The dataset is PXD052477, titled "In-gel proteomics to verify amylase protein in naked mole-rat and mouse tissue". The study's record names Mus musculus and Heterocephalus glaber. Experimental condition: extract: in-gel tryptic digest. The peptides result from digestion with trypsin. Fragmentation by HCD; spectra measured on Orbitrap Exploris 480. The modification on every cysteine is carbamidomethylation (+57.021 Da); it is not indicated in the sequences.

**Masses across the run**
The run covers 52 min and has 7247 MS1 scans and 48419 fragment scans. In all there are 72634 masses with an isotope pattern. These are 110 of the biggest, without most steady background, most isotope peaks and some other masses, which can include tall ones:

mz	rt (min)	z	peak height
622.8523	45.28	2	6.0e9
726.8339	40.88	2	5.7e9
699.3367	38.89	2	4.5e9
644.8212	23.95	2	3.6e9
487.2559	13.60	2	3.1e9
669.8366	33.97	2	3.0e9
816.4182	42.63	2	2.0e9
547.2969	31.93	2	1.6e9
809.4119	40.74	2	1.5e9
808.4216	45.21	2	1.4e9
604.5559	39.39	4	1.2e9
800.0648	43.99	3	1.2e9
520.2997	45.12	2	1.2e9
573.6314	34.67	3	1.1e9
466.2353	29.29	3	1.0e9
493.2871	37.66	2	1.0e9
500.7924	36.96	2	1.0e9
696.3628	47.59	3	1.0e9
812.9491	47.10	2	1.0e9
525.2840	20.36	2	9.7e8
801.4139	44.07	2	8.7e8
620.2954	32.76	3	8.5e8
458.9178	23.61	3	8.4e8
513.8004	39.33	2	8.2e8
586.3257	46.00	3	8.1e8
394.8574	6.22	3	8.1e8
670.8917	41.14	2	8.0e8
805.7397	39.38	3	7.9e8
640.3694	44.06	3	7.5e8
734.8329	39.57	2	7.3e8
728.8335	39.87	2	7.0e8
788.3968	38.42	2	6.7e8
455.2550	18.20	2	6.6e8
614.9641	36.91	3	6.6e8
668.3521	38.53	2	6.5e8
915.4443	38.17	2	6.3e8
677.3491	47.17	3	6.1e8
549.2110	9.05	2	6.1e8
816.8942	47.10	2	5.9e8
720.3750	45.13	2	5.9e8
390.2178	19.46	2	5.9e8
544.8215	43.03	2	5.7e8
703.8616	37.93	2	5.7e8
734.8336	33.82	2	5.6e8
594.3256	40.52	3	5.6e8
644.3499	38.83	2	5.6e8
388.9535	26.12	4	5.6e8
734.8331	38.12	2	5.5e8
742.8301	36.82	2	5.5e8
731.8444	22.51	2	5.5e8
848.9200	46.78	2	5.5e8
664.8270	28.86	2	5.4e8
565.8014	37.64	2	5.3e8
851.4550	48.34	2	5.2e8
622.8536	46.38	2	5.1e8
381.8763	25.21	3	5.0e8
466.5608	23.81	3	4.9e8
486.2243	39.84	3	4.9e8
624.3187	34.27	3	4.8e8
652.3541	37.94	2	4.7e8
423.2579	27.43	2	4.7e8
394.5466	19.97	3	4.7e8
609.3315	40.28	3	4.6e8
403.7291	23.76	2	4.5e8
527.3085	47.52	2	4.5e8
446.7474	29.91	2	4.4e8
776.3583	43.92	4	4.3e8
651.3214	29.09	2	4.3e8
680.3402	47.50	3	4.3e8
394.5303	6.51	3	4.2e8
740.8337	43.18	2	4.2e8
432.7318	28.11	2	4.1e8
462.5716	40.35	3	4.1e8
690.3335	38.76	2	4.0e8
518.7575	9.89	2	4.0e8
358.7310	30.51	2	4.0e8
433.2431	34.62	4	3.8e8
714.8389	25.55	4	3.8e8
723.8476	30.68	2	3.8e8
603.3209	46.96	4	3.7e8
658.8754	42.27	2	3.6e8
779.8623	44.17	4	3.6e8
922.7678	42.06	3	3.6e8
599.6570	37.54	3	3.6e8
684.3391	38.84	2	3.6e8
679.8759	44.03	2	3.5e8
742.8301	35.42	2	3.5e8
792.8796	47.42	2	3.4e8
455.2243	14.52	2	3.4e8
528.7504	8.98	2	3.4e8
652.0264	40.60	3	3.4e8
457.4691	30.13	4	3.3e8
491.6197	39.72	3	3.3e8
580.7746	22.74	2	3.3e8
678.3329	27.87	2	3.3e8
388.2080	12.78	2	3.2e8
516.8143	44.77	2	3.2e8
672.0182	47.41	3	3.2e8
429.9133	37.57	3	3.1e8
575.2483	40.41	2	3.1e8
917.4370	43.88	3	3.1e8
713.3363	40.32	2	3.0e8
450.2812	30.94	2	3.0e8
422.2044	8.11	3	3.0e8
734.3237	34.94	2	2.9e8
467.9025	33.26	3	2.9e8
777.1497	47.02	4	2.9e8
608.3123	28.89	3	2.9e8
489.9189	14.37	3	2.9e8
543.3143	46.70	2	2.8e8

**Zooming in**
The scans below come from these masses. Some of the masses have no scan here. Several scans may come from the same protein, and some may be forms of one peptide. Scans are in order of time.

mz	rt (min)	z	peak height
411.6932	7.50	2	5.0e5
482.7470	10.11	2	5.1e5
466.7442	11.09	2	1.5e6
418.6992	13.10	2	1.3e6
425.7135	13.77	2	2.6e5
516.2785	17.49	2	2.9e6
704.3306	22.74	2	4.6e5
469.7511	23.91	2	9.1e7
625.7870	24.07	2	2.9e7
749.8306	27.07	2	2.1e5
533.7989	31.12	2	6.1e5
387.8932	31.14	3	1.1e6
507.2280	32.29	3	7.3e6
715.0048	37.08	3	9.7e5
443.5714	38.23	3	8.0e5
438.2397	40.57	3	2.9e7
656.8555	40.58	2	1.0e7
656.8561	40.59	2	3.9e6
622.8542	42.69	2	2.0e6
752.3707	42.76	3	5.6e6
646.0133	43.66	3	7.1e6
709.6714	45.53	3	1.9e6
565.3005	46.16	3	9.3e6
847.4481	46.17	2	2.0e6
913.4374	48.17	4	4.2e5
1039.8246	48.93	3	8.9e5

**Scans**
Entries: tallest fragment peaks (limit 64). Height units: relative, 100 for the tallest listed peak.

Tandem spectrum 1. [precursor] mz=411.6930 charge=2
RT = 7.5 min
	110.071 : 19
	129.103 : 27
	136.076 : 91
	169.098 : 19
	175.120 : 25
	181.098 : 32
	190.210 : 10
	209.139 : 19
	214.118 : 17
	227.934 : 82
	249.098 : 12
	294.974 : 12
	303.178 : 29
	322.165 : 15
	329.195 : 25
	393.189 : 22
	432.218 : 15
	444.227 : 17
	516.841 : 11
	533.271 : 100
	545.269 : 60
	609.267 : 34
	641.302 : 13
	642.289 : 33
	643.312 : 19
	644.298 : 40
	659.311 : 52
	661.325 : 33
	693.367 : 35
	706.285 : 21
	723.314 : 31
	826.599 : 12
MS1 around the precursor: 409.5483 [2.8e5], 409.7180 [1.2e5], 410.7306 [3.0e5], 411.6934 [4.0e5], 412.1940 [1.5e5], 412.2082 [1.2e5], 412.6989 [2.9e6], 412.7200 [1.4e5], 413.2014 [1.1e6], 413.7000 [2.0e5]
Top candidate: VNTDAM[+15.9949]R
Estimated probability: 75%
Annotation:
y1: 175.120
y3: 393.189
y5: 609.267
y6: 723.314
b2: 214.118
y3-CH4SO: 329.195
y5-CH4SO: 545.269
y6-CH4SO: 659.311
y6-NH3: 706.285

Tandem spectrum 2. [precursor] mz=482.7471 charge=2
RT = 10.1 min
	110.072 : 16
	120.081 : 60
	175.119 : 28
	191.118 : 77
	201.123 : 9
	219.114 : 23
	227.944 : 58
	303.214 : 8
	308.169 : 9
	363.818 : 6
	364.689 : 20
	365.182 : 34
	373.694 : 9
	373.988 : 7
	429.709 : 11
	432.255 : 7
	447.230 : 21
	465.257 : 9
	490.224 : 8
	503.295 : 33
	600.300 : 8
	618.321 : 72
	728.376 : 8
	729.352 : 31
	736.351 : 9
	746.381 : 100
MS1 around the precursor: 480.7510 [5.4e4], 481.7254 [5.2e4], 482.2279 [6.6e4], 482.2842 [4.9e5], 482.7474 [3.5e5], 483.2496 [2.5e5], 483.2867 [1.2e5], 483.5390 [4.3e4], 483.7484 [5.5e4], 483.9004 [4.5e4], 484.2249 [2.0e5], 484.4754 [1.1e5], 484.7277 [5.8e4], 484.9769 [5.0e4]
Top candidate: AFQDAERK
Estimated probability: 99%
Annotation:
y2: 303.214
y3: 432.255
y4: 503.295
y5: 618.321
y6: 746.381
y6++: 373.694
y7++: 447.230
b2: 219.114
y6-H2O: 728.376
y6-NH3: 729.352
y6-H2O++: 364.689
y6-NH3++: 365.182
a2: 191.118
immonium F: 120.081

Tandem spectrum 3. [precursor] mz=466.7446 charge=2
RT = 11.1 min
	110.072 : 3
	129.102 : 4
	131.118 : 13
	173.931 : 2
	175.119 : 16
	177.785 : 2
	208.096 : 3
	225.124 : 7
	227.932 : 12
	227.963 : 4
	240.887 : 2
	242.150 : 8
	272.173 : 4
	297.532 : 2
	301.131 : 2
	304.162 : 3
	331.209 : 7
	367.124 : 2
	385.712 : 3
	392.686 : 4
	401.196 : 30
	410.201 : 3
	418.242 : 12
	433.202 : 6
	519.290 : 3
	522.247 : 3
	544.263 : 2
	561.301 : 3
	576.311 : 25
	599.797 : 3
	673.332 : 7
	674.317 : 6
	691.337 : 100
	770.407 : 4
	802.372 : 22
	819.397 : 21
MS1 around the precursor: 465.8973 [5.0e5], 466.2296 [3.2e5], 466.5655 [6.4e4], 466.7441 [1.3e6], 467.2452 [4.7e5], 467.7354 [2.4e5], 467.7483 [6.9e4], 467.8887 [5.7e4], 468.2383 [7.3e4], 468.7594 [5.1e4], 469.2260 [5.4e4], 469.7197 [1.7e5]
Top candidate: unidentified

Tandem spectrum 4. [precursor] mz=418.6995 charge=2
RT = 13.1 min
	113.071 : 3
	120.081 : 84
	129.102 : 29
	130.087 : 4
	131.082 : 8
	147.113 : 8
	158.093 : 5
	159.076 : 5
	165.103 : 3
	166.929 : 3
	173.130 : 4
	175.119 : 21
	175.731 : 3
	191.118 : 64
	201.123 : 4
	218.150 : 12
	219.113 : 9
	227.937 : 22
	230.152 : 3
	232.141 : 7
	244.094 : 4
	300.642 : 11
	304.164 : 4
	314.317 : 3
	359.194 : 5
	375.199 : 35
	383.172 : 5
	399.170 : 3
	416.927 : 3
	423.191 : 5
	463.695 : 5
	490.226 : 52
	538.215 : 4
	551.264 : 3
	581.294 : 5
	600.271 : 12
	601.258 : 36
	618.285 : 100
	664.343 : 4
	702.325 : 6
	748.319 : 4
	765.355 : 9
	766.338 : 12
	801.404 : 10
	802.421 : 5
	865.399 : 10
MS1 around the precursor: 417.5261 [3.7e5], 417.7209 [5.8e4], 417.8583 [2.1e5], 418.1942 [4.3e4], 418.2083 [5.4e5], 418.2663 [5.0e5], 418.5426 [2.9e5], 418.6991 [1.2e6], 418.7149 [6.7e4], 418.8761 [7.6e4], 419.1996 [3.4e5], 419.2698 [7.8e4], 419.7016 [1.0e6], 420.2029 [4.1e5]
Against scan 2, the neutral mass is about 128.10 Da lighter. The peaks in common include scan 2's b2. Shifted by that mass: that scan's y2 to 175.119 (y1 here), y3 to 304.164 (y2 here), y4 to 375.199 (y3 here), y5 to 490.226 (y4 here), y6 to 618.285 (y5 here).
Top candidate: AFQDAER
Estimated probability: 99%
Annotation:
y1: 175.119
y2: 304.164
y3: 375.199
y4: 490.226
y5: 618.285
y6: 765.355
b2: 219.113
y1-NH3: 158.093
y5-H2O: 600.271
y5-NH3: 601.258
y5-H2O++: 300.642
a2: 191.118
internal-QD: 244.094
immonium F: 120.081

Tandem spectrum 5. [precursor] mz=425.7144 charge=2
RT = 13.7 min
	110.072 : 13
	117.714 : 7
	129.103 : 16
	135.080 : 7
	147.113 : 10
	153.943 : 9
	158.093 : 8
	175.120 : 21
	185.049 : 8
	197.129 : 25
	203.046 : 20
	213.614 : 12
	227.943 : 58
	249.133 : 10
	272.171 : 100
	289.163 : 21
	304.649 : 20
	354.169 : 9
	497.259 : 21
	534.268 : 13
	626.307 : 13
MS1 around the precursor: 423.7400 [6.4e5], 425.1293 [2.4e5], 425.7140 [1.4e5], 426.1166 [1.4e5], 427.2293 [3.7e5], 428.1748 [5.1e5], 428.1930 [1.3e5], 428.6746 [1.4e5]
Top candidate: [-17.0265]-QLEAHNR
Estimated probability: 70%
Annotation:
y1: 175.120
y2: 289.163
y4: 497.259
y4++: 249.133
y5: 626.307
b3: 354.169
y1-NH3: 158.093
y5-H2O++: 304.649
a2: 197.129
immonium H: 110.072

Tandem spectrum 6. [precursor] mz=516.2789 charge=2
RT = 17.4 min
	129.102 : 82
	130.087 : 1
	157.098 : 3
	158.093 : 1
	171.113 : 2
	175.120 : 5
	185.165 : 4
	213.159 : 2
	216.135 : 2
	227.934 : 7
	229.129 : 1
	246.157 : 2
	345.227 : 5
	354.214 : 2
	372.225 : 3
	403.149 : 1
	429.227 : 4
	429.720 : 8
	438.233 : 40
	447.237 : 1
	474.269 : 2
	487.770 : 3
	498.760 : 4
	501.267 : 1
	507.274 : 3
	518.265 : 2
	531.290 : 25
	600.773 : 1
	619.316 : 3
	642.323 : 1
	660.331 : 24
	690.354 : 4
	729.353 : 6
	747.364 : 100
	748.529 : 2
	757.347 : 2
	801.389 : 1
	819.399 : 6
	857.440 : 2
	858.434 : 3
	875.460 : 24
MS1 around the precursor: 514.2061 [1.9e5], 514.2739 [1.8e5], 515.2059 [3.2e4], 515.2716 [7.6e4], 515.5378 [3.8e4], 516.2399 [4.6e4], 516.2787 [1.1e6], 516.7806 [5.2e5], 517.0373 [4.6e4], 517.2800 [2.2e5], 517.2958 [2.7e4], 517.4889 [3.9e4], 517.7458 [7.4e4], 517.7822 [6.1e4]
Top candidate: GVKSEGEVAR
Estimated probability: 99%
Annotation:
y1: 175.120
y2: 246.157
y3: 345.227
y4: 474.269
y5: 531.290
y6: 660.331
y7: 747.364
y8: 875.460
y8++: 438.233
y9++: 487.770
b2: 157.098
b4: 372.225
b5: 501.267
b9: 857.440
b9++: 429.227
y1-NH3: 158.093
y2-NH3: 229.129
y6-H2O: 642.323
y7-H2O: 729.353
y8-NH3: 858.434
y8-NH3++: 429.720
b4-H2O: 354.214
a2: 129.102
parent-H2O++: 507.274
internal-VA: 171.113
internal-KS: 216.135
internal-SEGE: 403.149

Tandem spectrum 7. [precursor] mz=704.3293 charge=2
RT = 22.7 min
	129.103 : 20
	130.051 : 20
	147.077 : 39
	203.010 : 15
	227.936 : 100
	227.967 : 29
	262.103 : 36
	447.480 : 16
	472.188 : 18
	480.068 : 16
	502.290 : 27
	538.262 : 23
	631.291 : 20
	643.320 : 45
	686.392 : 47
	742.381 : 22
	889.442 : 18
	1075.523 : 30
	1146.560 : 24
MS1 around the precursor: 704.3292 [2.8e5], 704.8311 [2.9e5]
Top candidate: RKQN[+0.9840]DVFGEADQ
Estimated probability: 55%
Other contenders: RKQ[+0.9840]NDVFGEADQ, 40%
Annotation for the first candidate:
y1: 147.077
y2: 262.103
b5: 643.320
b6: 742.381
b7: 889.442
b9: 1075.523
b9++: 538.262
b10: 1146.560
b11++: 631.291
y1-NH3: 130.051

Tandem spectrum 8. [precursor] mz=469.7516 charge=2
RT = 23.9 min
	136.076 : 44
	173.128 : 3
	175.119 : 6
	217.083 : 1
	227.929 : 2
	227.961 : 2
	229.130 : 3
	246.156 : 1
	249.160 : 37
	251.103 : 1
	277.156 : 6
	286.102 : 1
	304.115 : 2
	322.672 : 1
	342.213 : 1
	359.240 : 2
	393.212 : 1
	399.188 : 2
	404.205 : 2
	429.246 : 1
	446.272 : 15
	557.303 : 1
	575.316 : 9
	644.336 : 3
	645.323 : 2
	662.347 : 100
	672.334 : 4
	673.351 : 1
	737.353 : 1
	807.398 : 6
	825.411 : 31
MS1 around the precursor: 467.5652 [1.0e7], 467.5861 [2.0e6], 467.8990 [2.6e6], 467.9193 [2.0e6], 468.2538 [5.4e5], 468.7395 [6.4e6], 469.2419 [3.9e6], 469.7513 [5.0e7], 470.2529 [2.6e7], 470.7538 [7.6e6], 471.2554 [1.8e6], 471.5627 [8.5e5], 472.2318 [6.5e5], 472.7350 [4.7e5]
Top candidate: LYSESLAR
Estimated probability: 99%
Annotation:
y1: 175.119
y2: 246.156
y3: 359.240
y4: 446.272
y5: 575.316
y6: 662.347
y7: 825.411
b2: 277.156
y2-NH3: 229.130
y3-NH3: 342.213
y4-NH3: 429.246
y5-H2O: 557.303
y6-H2O: 644.336
y6-NH3: 645.323
y6-H2O++: 322.672
y7-H2O: 807.398
y7-H2O++: 404.205
a2: 249.160
internal-SE: 217.083
internal-YS: 251.103
internal-SES-H2O: 286.102
internal-SES: 304.115
immonium Y: 136.076

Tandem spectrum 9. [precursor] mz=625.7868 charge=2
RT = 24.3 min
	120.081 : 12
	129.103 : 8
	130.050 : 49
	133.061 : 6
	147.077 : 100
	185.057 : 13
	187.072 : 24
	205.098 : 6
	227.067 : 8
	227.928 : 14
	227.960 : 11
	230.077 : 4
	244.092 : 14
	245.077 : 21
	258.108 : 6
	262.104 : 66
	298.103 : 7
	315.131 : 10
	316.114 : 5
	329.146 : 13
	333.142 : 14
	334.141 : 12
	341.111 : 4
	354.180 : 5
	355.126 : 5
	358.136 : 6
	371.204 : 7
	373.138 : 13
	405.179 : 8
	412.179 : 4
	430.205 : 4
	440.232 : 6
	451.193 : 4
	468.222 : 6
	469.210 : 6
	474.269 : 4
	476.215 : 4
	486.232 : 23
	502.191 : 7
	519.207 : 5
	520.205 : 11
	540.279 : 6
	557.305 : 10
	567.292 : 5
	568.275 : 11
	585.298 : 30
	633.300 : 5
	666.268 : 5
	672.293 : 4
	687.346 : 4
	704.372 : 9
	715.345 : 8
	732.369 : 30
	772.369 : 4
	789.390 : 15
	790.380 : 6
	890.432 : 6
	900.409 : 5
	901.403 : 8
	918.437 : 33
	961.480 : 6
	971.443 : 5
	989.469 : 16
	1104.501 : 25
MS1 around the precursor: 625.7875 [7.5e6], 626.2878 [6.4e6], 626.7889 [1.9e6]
Top candidate: KQNDVFGEADQ
Estimated probability: 99%
Annotation:
y1: 147.077
y2: 262.104
y3: 333.142
y5: 519.207
y6: 666.268
b3: 371.204
b4: 486.232
b5: 585.298
b6: 732.369
b7: 789.390
b8: 918.437
b9: 989.469
b10: 1104.501
y1-NH3: 130.050
y2-H2O: 244.092
y2-NH3: 245.077
y3-H2O: 315.131
y3-NH3: 316.114
b3-NH3: 354.180
b4-H2O: 468.222
b4-NH3: 469.210
b5-H2O: 567.292
b5-NH3: 568.275
b6-NH3: 715.345
b7-NH3: 772.369
b8-NH3: 901.403
a5: 557.305
a6: 704.372
a8: 890.432
a9: 961.480
internal-GE: 187.072
internal-FG: 205.098
internal-ND: 230.077
internal-GEA: 258.108
internal-NDV: 329.146
internal-FGE: 334.141
internal-QND: 358.136
internal-GEAD: 373.138
internal-FGEA: 405.179
internal-NDVF: 476.215
immonium F: 120.081

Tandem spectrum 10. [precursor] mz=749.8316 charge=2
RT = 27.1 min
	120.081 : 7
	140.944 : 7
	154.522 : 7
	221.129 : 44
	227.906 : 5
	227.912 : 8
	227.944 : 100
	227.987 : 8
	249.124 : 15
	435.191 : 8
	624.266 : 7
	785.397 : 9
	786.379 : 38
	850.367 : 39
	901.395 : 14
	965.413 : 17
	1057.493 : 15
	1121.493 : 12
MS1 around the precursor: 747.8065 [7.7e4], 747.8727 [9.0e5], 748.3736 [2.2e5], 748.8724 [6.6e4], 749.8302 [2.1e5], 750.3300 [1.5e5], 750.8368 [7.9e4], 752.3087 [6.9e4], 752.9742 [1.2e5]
Top candidate: TFEGVDPQN[+0.9840]TSM[+15.9949]R
Estimated probability: 45%
Other contenders: TFEGVDPQ[+0.9840]NTSM[+15.9949]R, 40%
Annotation for the first candidate:
y7: 850.367
y8: 965.413
y10: 1121.493
b2: 249.124
b4: 435.191
y7-CH4SO: 786.379
y10-CH4SO: 1057.493
a2: 221.129
immonium F: 120.081

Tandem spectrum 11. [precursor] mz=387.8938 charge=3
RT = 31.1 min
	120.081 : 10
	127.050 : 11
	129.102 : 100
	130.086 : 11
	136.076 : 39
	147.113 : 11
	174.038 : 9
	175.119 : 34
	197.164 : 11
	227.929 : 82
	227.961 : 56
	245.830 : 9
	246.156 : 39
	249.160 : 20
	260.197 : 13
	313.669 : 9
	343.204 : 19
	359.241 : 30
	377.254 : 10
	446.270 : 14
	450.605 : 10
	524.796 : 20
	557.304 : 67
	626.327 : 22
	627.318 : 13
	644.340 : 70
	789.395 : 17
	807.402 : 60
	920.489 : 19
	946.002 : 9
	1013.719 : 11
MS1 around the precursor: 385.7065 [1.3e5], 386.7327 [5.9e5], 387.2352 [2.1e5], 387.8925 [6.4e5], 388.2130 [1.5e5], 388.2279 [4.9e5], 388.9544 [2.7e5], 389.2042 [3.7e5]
Relative to scan 8, the neutral mass is about 223.17 Da heavier. Shared peaks include that scan's y1, y2, y3 and y4.
Top candidate: IKLYSE[-18.0106]SLAR
Estimated probability: 70%
Other contenders: IKLYS[-18.0106]ESLAR, 15%
Annotation for the first candidate:
y1: 175.119
y2: 246.156
y3: 359.241
y4: 446.270
y5: 557.304
y6: 644.340
y7: 807.402
y8: 920.489
y9++: 524.796
y6-H2O: 626.327
y6-NH3: 627.318
y6-H2O++: 313.669
y7-H2O: 789.395
immonium Y: 136.076

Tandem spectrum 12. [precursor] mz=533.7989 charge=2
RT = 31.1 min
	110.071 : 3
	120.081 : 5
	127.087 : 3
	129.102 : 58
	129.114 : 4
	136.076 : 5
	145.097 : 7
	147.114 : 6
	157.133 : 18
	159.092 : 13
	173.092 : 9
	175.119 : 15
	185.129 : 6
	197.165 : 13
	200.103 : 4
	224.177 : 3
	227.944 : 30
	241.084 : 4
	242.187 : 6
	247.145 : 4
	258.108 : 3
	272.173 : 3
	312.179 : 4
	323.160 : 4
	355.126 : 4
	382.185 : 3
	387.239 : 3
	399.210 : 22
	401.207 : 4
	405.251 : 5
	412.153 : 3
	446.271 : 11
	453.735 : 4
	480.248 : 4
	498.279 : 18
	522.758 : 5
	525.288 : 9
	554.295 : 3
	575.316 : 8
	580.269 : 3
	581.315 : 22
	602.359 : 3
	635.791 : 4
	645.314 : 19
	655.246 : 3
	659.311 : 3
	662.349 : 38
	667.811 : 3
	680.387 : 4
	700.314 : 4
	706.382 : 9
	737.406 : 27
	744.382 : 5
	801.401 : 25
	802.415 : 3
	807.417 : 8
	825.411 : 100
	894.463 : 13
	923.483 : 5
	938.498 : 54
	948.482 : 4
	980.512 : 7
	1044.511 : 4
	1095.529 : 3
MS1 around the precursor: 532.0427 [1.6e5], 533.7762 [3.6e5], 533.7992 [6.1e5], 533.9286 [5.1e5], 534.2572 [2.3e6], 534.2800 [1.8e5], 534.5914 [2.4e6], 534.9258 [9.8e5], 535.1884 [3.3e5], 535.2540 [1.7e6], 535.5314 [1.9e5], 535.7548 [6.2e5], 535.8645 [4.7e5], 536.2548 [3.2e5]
Compared with scan 8, the neutral mass is about 128.09 Da heavier. Shared peaks include scan 8's y1, y4, y5, y6 and y7. Shifted by that mass: that scan's b2 to 405.251 (b3 here).
Top candidate: KLYSESLAR
Estimated probability: 99%
Annotation:
y1: 175.119
y4: 446.271
y5: 575.316
y6: 662.349
y7: 825.411
y8: 938.498
b2: 242.187
b3: 405.251
y6-NH3++: 323.160
b2-H2O: 224.177
b3-H2O: 387.239
parent-NH3++: 525.288
internal-ESLA: 401.207
immonium R: 129.114
immonium Y: 136.076

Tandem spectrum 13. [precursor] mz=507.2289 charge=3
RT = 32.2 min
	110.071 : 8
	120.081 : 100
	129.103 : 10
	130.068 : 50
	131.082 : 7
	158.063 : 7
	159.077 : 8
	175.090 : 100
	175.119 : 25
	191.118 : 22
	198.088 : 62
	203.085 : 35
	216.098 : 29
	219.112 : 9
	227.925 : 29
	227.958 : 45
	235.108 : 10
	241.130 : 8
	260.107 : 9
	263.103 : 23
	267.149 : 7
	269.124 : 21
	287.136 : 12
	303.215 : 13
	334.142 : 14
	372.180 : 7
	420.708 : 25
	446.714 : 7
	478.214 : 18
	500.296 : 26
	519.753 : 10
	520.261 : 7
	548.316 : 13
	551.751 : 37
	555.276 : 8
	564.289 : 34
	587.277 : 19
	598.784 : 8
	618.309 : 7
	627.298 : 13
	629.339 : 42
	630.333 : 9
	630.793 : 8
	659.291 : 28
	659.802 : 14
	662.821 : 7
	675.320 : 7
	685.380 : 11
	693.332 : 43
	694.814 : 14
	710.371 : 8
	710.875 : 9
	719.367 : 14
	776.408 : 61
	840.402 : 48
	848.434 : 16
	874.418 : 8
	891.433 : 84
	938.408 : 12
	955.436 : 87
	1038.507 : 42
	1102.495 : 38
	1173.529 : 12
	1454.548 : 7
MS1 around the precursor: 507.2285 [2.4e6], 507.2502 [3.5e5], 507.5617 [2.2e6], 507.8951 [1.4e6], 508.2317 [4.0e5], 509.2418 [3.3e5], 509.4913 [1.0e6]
Top candidate: MAGSAFDFENM[+15.9949]KR
Estimated probability: 99%
Annotation:
y1: 175.119
y2: 303.215
y4: 564.289
y5: 693.332
y6: 840.402
y6++: 420.708
y7: 955.436
y7++: 478.214
y8: 1102.495
y8++: 551.751
y9: 1173.529
y9++: 587.277
y10++: 630.793
y11++: 659.291
y12++: 694.814
b2: 203.085
b3: 260.107
y4-CH4SO: 500.296
y5-CH4SO: 629.339
y5-H2O: 675.320
y6-CH4SO: 776.408
y7-CH4SO: 891.433
y7-NH3: 938.408
y8-CH4SO++: 519.753
y10-CH4SO++: 598.784
y11-CH4SO++: 627.298
y12-CH4SO++: 662.821
a2: 175.090
internal-SA-CO: 131.082
internal-SA: 159.077
internal-AF-CO: 191.118
internal-AGS-H2O: 198.088
internal-AGS: 216.098
internal-AF: 219.112
internal-FD-CO: 235.108
internal-FD: 263.103
internal-AGSA: 287.136
internal-AFD: 334.142
immonium F: 120.081

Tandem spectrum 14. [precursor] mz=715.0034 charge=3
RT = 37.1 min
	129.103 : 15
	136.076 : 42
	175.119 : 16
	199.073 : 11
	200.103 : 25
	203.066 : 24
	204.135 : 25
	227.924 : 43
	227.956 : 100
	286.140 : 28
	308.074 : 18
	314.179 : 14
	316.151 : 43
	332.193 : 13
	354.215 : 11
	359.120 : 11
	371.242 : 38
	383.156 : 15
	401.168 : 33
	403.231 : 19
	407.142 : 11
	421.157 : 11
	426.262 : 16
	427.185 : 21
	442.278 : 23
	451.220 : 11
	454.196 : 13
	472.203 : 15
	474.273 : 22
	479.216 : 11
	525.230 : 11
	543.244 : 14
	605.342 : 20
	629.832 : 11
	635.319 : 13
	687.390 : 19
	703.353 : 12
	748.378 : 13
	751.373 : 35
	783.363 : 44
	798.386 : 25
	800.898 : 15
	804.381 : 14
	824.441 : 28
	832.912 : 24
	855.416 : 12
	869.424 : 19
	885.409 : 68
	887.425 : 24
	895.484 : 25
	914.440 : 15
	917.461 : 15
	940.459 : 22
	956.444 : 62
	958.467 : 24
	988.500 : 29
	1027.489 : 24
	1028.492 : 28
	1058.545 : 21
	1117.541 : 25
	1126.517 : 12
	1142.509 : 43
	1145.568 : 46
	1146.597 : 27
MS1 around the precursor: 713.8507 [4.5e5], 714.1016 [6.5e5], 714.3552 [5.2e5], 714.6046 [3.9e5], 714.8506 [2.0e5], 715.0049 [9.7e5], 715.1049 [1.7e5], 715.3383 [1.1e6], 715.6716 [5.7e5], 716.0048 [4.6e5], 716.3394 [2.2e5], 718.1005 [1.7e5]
Top candidate: SDIYVCM[+15.9949]ISYAHNVAAQGK
Estimated probability: 99%
Annotation:
y2: 204.135
y3: 332.193
y4: 403.231
y5: 474.273
y7: 687.390
y8: 824.441
y9: 895.484
y10: 1058.545
y11: 1145.568
y12++: 629.832
y13++: 703.353
y14++: 783.363
y15++: 832.912
y16++: 914.440
y18++: 1028.492
b2: 203.066
b3: 316.151
b4: 479.216
y1-H2O: 129.103
y14-CH4SO++: 751.373
y15-CH4SO++: 800.898
a4: 451.220
internal-VCM[+15.9949]: 407.142
internal-CM[+15.9949]I: 421.157
immonium Y: 136.076

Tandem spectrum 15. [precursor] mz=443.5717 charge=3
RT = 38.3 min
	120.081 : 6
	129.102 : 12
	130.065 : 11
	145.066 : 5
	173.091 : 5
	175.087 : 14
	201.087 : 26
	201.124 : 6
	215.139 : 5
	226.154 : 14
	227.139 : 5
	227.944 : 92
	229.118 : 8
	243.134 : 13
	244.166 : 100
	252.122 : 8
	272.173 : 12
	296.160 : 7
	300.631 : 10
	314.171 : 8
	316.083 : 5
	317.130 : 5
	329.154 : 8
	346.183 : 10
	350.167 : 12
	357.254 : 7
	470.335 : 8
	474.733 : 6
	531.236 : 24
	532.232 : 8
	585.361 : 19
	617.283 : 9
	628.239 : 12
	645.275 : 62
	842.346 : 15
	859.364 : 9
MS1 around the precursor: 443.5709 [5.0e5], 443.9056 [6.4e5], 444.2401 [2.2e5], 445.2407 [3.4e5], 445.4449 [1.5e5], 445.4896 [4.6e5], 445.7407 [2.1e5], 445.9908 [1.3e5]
Top candidate: GRDW[+15.9949]NVDLIPK
Estimated probability: 90%
Annotation:
y2: 244.166
y3: 357.254
y4: 470.335
y5: 585.361
b3: 329.154
b4: 531.236
b5: 645.275
b7: 859.364
y1-H2O: 129.102
y2-H2O: 226.154
y2-NH3: 227.139
b5-NH3: 628.239
b7-NH3: 842.346
a5: 617.283
internal-DL-CO: 201.124
internal-DL: 229.118

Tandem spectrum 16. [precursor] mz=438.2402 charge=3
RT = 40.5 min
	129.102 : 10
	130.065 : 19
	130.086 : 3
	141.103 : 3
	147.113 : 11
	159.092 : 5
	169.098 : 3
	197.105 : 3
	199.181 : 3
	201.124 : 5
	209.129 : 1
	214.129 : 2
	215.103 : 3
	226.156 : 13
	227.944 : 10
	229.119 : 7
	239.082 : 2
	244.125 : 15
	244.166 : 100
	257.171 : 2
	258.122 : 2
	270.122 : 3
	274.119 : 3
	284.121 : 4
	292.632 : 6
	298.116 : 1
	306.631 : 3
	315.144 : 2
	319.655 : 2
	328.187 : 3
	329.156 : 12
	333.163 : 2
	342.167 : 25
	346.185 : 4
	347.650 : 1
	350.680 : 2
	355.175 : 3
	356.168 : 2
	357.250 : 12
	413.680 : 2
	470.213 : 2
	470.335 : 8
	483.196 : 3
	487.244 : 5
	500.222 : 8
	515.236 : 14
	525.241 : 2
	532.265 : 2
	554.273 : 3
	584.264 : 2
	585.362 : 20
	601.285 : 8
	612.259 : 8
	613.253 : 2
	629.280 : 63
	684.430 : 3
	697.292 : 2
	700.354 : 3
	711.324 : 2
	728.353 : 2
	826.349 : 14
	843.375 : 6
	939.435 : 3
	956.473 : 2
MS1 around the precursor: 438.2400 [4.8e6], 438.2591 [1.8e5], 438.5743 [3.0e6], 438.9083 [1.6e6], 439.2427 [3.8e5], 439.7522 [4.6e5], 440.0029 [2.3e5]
Against scan 15, this peptide measures about 15.99 Da lighter. The peaks in common include scan 15's b3, y2, y3, y4 and y5. Shifted by that mass: that scan's b4 to 515.236, b5 to 629.280, b7 to 843.375.
Top candidate: GRDWNVDLIPK
Estimated probability: 99%
Annotation:
y1: 147.113
y2: 244.166
y3: 357.250
y4: 470.335
y5: 585.362
y6: 684.430
b2: 214.129
b3: 329.156
b4: 515.236
b4++: 258.122
b5: 629.280
b5++: 315.144
b6: 728.353
b7: 843.375
y1-H2O: 129.102
y1-NH3: 130.086
y2-H2O: 226.156
b2-NH3: 197.105
b5-NH3: 612.259
b5-NH3++: 306.631
b6-NH3: 711.324
b6-NH3++: 356.168
b7-NH3: 826.349
b7-NH3++: 413.680
b8-NH3: 939.435
a4: 487.244
a5: 601.285
a6: 700.354
internal-DL-CO: 201.124
internal-VD: 215.103
internal-DL: 229.119
internal-VDL: 328.187
immonium W: 159.092

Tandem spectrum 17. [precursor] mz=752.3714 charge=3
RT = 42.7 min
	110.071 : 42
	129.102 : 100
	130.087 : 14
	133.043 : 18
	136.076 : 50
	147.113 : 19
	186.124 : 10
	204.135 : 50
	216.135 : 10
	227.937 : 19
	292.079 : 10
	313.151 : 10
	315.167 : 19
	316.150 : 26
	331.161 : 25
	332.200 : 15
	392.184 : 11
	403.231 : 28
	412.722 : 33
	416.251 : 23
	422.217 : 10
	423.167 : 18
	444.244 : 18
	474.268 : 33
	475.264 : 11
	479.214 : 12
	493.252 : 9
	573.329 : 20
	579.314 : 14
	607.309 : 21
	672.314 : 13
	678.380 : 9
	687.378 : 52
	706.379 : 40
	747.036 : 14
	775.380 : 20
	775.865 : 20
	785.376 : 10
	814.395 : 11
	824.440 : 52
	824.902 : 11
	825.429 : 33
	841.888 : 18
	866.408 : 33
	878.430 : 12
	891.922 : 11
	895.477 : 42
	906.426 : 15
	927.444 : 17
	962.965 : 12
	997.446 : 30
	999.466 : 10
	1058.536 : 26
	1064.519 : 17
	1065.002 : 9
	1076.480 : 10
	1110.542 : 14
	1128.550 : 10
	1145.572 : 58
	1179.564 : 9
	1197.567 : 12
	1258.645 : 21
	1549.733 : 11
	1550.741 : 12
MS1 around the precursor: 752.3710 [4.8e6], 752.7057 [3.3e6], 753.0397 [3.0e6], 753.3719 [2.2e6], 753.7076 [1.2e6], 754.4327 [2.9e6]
Against scan 14, the neutral mass is about 112.10 Da heavier. The peaks in common include scan 14's y2, y4, y5, y7, y8, y9, y10 and y11.
Top candidate: KSDIYVCMISYAHNVAAQGK
Estimated probability: 99%
Annotation:
y1: 147.113
y2: 204.135
y4: 403.231
y5: 474.268
y7: 687.378
y8: 824.440
y8++: 412.722
y9: 895.477
y10: 1058.536
y11: 1145.572
y12: 1258.645
y14: 1549.733
y15++: 824.902
y16++: 906.426
b2: 216.135
b3: 331.161
b4: 444.244
b5: 607.309
b6: 706.379
b7: 866.408
b8: 997.446
b9: 1110.542
b10: 1197.567
b14++: 841.888
y1-H2O: 129.102
y1-NH3: 130.087
y2-H2O: 186.124
y3-NH3: 315.167
y11-NH3: 1128.550
b3-H2O: 313.151
b10-H2O: 1179.564
b13-H2O++: 775.865
a4: 416.251
a5: 579.314
a6: 678.380
internal-CM: 292.079
internal-SDI: 316.150
internal-DIY: 392.184
internal-AHNV: 422.217
internal-SDIY: 479.214
immonium H: 110.071
immonium C(cam): 133.043
immonium Y: 136.076
y14 isotope: 1550.741

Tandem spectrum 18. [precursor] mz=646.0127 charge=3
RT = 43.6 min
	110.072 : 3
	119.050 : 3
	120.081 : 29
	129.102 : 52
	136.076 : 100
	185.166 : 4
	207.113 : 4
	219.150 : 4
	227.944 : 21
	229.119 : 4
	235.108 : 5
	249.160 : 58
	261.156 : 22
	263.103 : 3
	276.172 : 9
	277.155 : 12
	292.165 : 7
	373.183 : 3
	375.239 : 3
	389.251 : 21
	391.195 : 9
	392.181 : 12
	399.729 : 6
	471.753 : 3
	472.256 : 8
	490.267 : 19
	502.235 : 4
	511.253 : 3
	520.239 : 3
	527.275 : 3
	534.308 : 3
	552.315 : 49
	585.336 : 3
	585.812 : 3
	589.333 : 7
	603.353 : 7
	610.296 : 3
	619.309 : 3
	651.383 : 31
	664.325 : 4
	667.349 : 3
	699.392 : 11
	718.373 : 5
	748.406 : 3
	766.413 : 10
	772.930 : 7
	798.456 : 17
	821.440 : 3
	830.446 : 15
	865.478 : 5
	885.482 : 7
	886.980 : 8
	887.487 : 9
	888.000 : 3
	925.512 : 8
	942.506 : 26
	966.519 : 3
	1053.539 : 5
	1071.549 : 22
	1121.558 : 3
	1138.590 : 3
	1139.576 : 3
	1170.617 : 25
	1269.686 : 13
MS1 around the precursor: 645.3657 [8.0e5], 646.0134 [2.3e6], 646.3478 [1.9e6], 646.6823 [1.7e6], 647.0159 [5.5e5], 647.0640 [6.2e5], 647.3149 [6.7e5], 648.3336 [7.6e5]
Top candidate: YLDFKVVEGSFVYKGGK
Estimated probability: 99%
Annotation:
y3: 261.156
y4: 389.251
y5: 552.315
y6: 651.383
y7: 798.456
y7++: 399.729
y8: 885.482
y9: 942.506
y9++: 471.753
y10: 1071.549
y11: 1170.617
y11++: 585.812
y12: 1269.686
y13++: 699.392
y14++: 772.930
y15++: 830.446
y16++: 886.980
b2: 277.155
b3: 392.181
b5: 667.349
b6: 766.413
b7: 865.478
b10: 1138.590
y1-H2O: 129.102
y10-H2O: 1053.539
y10-H2O++: 527.275
y15-H2O++: 821.440
b6-H2O: 748.406
b10-NH3: 1121.558
a2: 249.160
internal-SF-CO: 207.113
internal-LD: 229.119
internal-SF: 235.108
internal-DF: 263.103
internal-FK: 276.172
internal-YK: 292.165
internal-FKV: 375.239
internal-DFKV: 490.267
immonium F: 120.081
immonium Y: 136.076
y16++ isotope: 887.487

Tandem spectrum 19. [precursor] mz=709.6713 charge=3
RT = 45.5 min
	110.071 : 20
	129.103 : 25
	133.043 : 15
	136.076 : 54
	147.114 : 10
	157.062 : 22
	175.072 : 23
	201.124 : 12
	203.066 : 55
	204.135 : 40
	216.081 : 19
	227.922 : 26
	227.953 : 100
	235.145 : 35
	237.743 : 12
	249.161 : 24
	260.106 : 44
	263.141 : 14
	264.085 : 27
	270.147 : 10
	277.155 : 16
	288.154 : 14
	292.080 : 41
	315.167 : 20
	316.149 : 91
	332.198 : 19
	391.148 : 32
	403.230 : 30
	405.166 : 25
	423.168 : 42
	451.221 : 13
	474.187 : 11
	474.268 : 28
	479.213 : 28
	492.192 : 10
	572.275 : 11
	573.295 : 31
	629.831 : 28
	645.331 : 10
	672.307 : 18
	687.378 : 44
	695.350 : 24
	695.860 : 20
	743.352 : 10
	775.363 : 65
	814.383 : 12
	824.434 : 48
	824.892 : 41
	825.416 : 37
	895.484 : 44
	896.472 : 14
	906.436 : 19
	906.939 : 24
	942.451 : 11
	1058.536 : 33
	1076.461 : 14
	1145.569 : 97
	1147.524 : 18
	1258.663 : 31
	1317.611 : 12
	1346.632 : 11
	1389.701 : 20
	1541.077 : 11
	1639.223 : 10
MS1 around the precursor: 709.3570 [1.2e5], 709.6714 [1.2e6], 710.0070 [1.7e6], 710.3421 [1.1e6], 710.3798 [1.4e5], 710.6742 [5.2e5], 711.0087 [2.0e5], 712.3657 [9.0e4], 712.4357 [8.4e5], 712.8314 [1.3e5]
Relative to scan 14, the neutral mass is about 16.00 Da lighter. The peaks in common include that scan's y4, y5, y7, y8, y9, y10, y11 and y12++. Moved by the same mass, divided by the ion's charge: scan 14's y13++ to 695.350, y14++ to 775.363, y16++ to 906.436.
Top candidate: SDIYVCMISYAHNVAAQGK
Estimated probability: 99%
Annotation:
y1: 147.114
y2: 204.135
y3: 332.198
y4: 403.230
y5: 474.268
y7: 687.378
y8: 824.434
y9: 895.484
y10: 1058.536
y11: 1145.569
y11++: 573.295
y12: 1258.663
y12++: 629.831
y13: 1389.701
y13++: 695.350
y14++: 775.363
y15++: 824.892
y16++: 906.436
b2: 203.066
b3: 316.149
b4: 479.213
y1-H2O: 129.103
y3-NH3: 315.167
a2: 175.072
a3: 288.154
a4: 451.221
internal-IS: 201.124
internal-YV-CO: 235.145
internal-IY-CO: 249.161
internal-VC: 260.106
internal-YV: 263.141
internal-CM-CO: 264.085
internal-IY: 277.155
internal-CM: 292.080
internal-VCM: 391.148
internal-CMI: 405.166
internal-YVC: 423.168
internal-CMIS: 492.192
immonium H: 110.071
immonium C(cam): 133.043
immonium Y: 136.076
y16++ isotope: 906.939

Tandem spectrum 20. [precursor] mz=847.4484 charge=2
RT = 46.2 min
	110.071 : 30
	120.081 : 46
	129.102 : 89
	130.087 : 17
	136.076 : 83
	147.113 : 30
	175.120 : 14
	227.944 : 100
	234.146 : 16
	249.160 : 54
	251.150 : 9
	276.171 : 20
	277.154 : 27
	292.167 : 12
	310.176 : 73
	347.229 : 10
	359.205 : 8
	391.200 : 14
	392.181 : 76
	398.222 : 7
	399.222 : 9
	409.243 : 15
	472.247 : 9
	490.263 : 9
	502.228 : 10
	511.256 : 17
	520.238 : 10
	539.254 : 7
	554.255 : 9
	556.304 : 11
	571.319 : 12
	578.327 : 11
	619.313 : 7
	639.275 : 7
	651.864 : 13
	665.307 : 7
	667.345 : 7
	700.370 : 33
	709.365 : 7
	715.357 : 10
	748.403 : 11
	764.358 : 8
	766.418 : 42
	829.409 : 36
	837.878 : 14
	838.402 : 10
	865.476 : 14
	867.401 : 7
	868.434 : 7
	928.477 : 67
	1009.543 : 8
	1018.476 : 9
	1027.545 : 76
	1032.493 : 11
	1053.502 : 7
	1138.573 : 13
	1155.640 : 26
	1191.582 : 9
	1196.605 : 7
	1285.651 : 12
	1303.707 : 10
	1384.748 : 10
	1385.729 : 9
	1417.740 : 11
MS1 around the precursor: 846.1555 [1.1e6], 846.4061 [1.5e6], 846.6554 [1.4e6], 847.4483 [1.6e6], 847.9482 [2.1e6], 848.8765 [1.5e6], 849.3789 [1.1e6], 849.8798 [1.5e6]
Compared with scan 18, this peptide measures about 242.13 Da lighter. Shared peaks include scan 18's b2, b3, b5, b6, b7 and b10. Moved by the same mass: that scan's y4 to 147.113 (y1 here), y5 to 310.176 (y2 here), y6 to 409.243 (y3 here), y9 to 700.370 (y6 here), y10 to 829.409 (y7 here).
Top candidate: YLDFKVVEGSFVYK
Estimated probability: 99%
Annotation:
y1: 147.113
y2: 310.176
y3: 409.243
y4: 556.304
y6: 700.370
y7: 829.409
y8: 928.477
y9: 1027.545
y10: 1155.640
y10++: 578.327
y11++: 651.864
y12: 1417.740
y12++: 709.365
b2: 277.154
b3: 392.181
b4: 539.254
b5: 667.345
b6: 766.418
b7: 865.476
b10: 1138.573
b11: 1285.651
y1-H2O: 129.102
y1-NH3: 130.087
y2-H2O: 292.167
y9-H2O: 1009.543
b6-H2O: 748.403
a2: 249.160
a4: 511.256
internal-FK: 276.171
internal-DFK: 391.200
internal-DFKV: 490.263
immonium F: 120.081
immonium Y: 136.076

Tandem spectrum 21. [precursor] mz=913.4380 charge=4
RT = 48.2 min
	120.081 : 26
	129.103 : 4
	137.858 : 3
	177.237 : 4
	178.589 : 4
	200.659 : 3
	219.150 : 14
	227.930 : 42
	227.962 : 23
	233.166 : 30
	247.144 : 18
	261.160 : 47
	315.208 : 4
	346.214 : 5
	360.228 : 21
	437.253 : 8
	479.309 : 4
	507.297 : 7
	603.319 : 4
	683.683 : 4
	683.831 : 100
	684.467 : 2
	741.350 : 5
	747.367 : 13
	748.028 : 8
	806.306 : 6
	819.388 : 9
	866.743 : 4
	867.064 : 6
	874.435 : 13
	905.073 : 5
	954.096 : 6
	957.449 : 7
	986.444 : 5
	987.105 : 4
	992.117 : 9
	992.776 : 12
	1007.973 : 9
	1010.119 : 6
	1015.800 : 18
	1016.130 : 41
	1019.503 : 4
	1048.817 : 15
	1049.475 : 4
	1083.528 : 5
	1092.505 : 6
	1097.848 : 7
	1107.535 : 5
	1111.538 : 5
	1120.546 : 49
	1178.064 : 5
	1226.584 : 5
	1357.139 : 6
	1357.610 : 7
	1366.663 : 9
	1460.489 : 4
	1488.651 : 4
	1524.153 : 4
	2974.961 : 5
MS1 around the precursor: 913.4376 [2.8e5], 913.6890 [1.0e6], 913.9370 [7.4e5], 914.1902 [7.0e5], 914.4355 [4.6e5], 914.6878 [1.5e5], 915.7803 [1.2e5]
Top candidate: FLVFVANFDENDPKTFEGVDPQNTSMRDVYR
Estimated probability: 99%
Annotation:
y3: 437.253
y11: 1366.663
y11++: 683.831
y12++: 741.350
y14++: 819.388
y16++: 957.449
y17++: 1007.973
y19++: 1120.546
y19+++: 747.367
y20++: 1178.064
y22+++: 866.743
y23++: 1357.139
y23+++: 905.073
y24+++: 954.096
y25+++: 992.117
y26+++: 1015.800
y27+++: 1048.817
y28+++: 1097.848
b2: 261.160
b3: 360.228
b4: 507.297
y19-H2O++: 1111.538
y21-NH3++: 1226.584
a2: 233.166
internal-VF-CO: 219.150
internal-VF: 247.144
internal-VFV: 346.214
internal-PKTFE: 603.319
immonium F: 120.081
y26+++ isotope: 1016.130

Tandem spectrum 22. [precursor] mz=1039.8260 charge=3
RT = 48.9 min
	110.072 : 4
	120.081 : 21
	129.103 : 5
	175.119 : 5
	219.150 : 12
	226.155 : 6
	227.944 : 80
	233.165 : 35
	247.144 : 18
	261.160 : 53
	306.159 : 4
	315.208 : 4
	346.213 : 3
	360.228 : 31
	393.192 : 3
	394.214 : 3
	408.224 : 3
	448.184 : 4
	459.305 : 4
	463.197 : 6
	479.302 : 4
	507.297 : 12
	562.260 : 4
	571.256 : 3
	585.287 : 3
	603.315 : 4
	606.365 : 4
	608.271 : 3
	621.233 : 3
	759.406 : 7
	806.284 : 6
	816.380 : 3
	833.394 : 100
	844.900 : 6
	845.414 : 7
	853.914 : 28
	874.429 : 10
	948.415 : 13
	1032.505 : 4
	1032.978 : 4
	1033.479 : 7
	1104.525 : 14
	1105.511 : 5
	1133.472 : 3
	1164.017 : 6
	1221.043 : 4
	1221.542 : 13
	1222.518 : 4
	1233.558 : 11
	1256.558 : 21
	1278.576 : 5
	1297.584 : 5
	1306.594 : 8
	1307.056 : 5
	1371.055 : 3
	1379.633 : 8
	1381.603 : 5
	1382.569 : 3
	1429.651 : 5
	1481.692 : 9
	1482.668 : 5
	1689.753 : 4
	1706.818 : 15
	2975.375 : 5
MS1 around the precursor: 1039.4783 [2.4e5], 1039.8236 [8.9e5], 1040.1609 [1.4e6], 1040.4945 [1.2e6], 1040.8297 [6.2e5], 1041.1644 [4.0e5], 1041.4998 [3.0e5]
Relative to scan 21, the neutral mass is about 533.27 Da lighter. Recurring here: scan 21's b2, b3 and b4. Moved by the same mass, divided by the ion's charge: scan 21's y11 to 833.394 (y7 here), y19++ to 853.914 (y15++ here).
Top candidate: FLVFVANFDENDPKTFEGVDPQNTSMR
Estimated probability: 99%
Annotation:
y1: 175.119
y2: 306.159
y3: 393.192
y7: 833.394
y8: 948.415
y11: 1233.558
y15: 1706.818
y15++: 853.914
y18++: 1032.978
y20++: 1164.017
y21++: 1221.043
y22++: 1256.558
y24++: 1379.633
b2: 261.160
b3: 360.228
b4: 507.297
b5: 606.365
y15-H2O++: 844.900
y23-NH3++: 1297.584
a2: 233.165
a4: 479.302
internal-VF-CO: 219.150
internal-PK: 226.155
internal-VF: 247.144
internal-VFV: 346.213
internal-ANFD: 448.184
internal-PKTFE: 603.315
immonium F: 120.081
y18++ isotope: 1033.479

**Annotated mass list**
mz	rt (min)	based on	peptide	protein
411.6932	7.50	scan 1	VNTDAM[+15.9949]R (uncertain)	Nefh, if the peptide is right
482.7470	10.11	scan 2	AFQDAERK	UPF0606 protein KIAA1549L homolog (A0AAX6TJN9)
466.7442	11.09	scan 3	not assigned	-
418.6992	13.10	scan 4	AFQDAER	UPF0606 protein KIAA1549L homolog (A0AAX6TJN9)
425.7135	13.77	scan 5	[-17.0265]-QLEAHNR (uncertain)	Nefh, if the peptide is right
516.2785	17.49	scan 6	GVKSEGEVAR	Gdi1
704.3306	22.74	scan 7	RKQN[+0.9840]DVFGEADQ (site uncertain)	Gdi1
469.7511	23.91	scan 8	LYSESLAR	Gdi1 (or a close relative)
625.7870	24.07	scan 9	KQNDVFGEADQ	Gdi1
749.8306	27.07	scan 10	TFEGVDPQN[+0.9840]TSM[+15.9949]R (site uncertain)	Gdi1
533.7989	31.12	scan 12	KLYSESLAR	Gdi1 (or a close relative)
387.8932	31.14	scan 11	IKLYSE[-18.0106]SLAR (site uncertain)	Gdi1 (or a close relative)
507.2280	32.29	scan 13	MAGSAFDFENM[+15.9949]KR	Gdi1
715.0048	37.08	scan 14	SDIYVCM[+15.9949]ISYAHNVAAQGK	Gdi1
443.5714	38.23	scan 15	GRDW[+15.9949]NVDLIPK	Gdi1 (or a close relative)
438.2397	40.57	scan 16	GRDWNVDLIPK	Gdi1 (or a close relative)
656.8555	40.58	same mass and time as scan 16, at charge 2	GRDWNVDLIPK	Gdi1 (or a close relative)
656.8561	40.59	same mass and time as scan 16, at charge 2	GRDWNVDLIPK	Gdi1 (or a close relative)
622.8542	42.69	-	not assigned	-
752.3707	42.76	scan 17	KSDIYVCMISYAHNVAAQGK	Gdi1
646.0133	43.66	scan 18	YLDFKVVEGSFVYKGGK	Gdi1
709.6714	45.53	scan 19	SDIYVCMISYAHNVAAQGK	Gdi1
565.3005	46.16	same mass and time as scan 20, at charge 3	YLDFKVVEGSFVYK	Gdi1
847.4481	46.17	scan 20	YLDFKVVEGSFVYK	Gdi1
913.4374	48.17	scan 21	FLVFVANFDENDPKTFEGVDPQNTSMRDVYR	Gdi1
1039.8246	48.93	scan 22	FLVFVANFDENDPKTFEGVDPQNTSMR	Gdi1

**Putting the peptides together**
- Scans 2 and 4: 2 peptides of UPF0606 protein KIAA1549L homolog (Kiaa1549l, A0AAX6TJN9, Heterocephalus glaber). These scans cover residues 875-882 of its 1754 residues.
- Scans 6, 7, 8, 9, 10, 11, 12, 13, 14, 15, 16, 17, 18, 19, 20, 21 and 22: 15 peptides of Rab GDP dissociation inhibitor alpha (Gdi1, P50396, Mus musculus). These scans cover residues 69-79, 99-115, 143-173, 209-218, 267-276, 329-348 and 424-447 of its 447 residues. 4 of the peptides could also come from a close relative.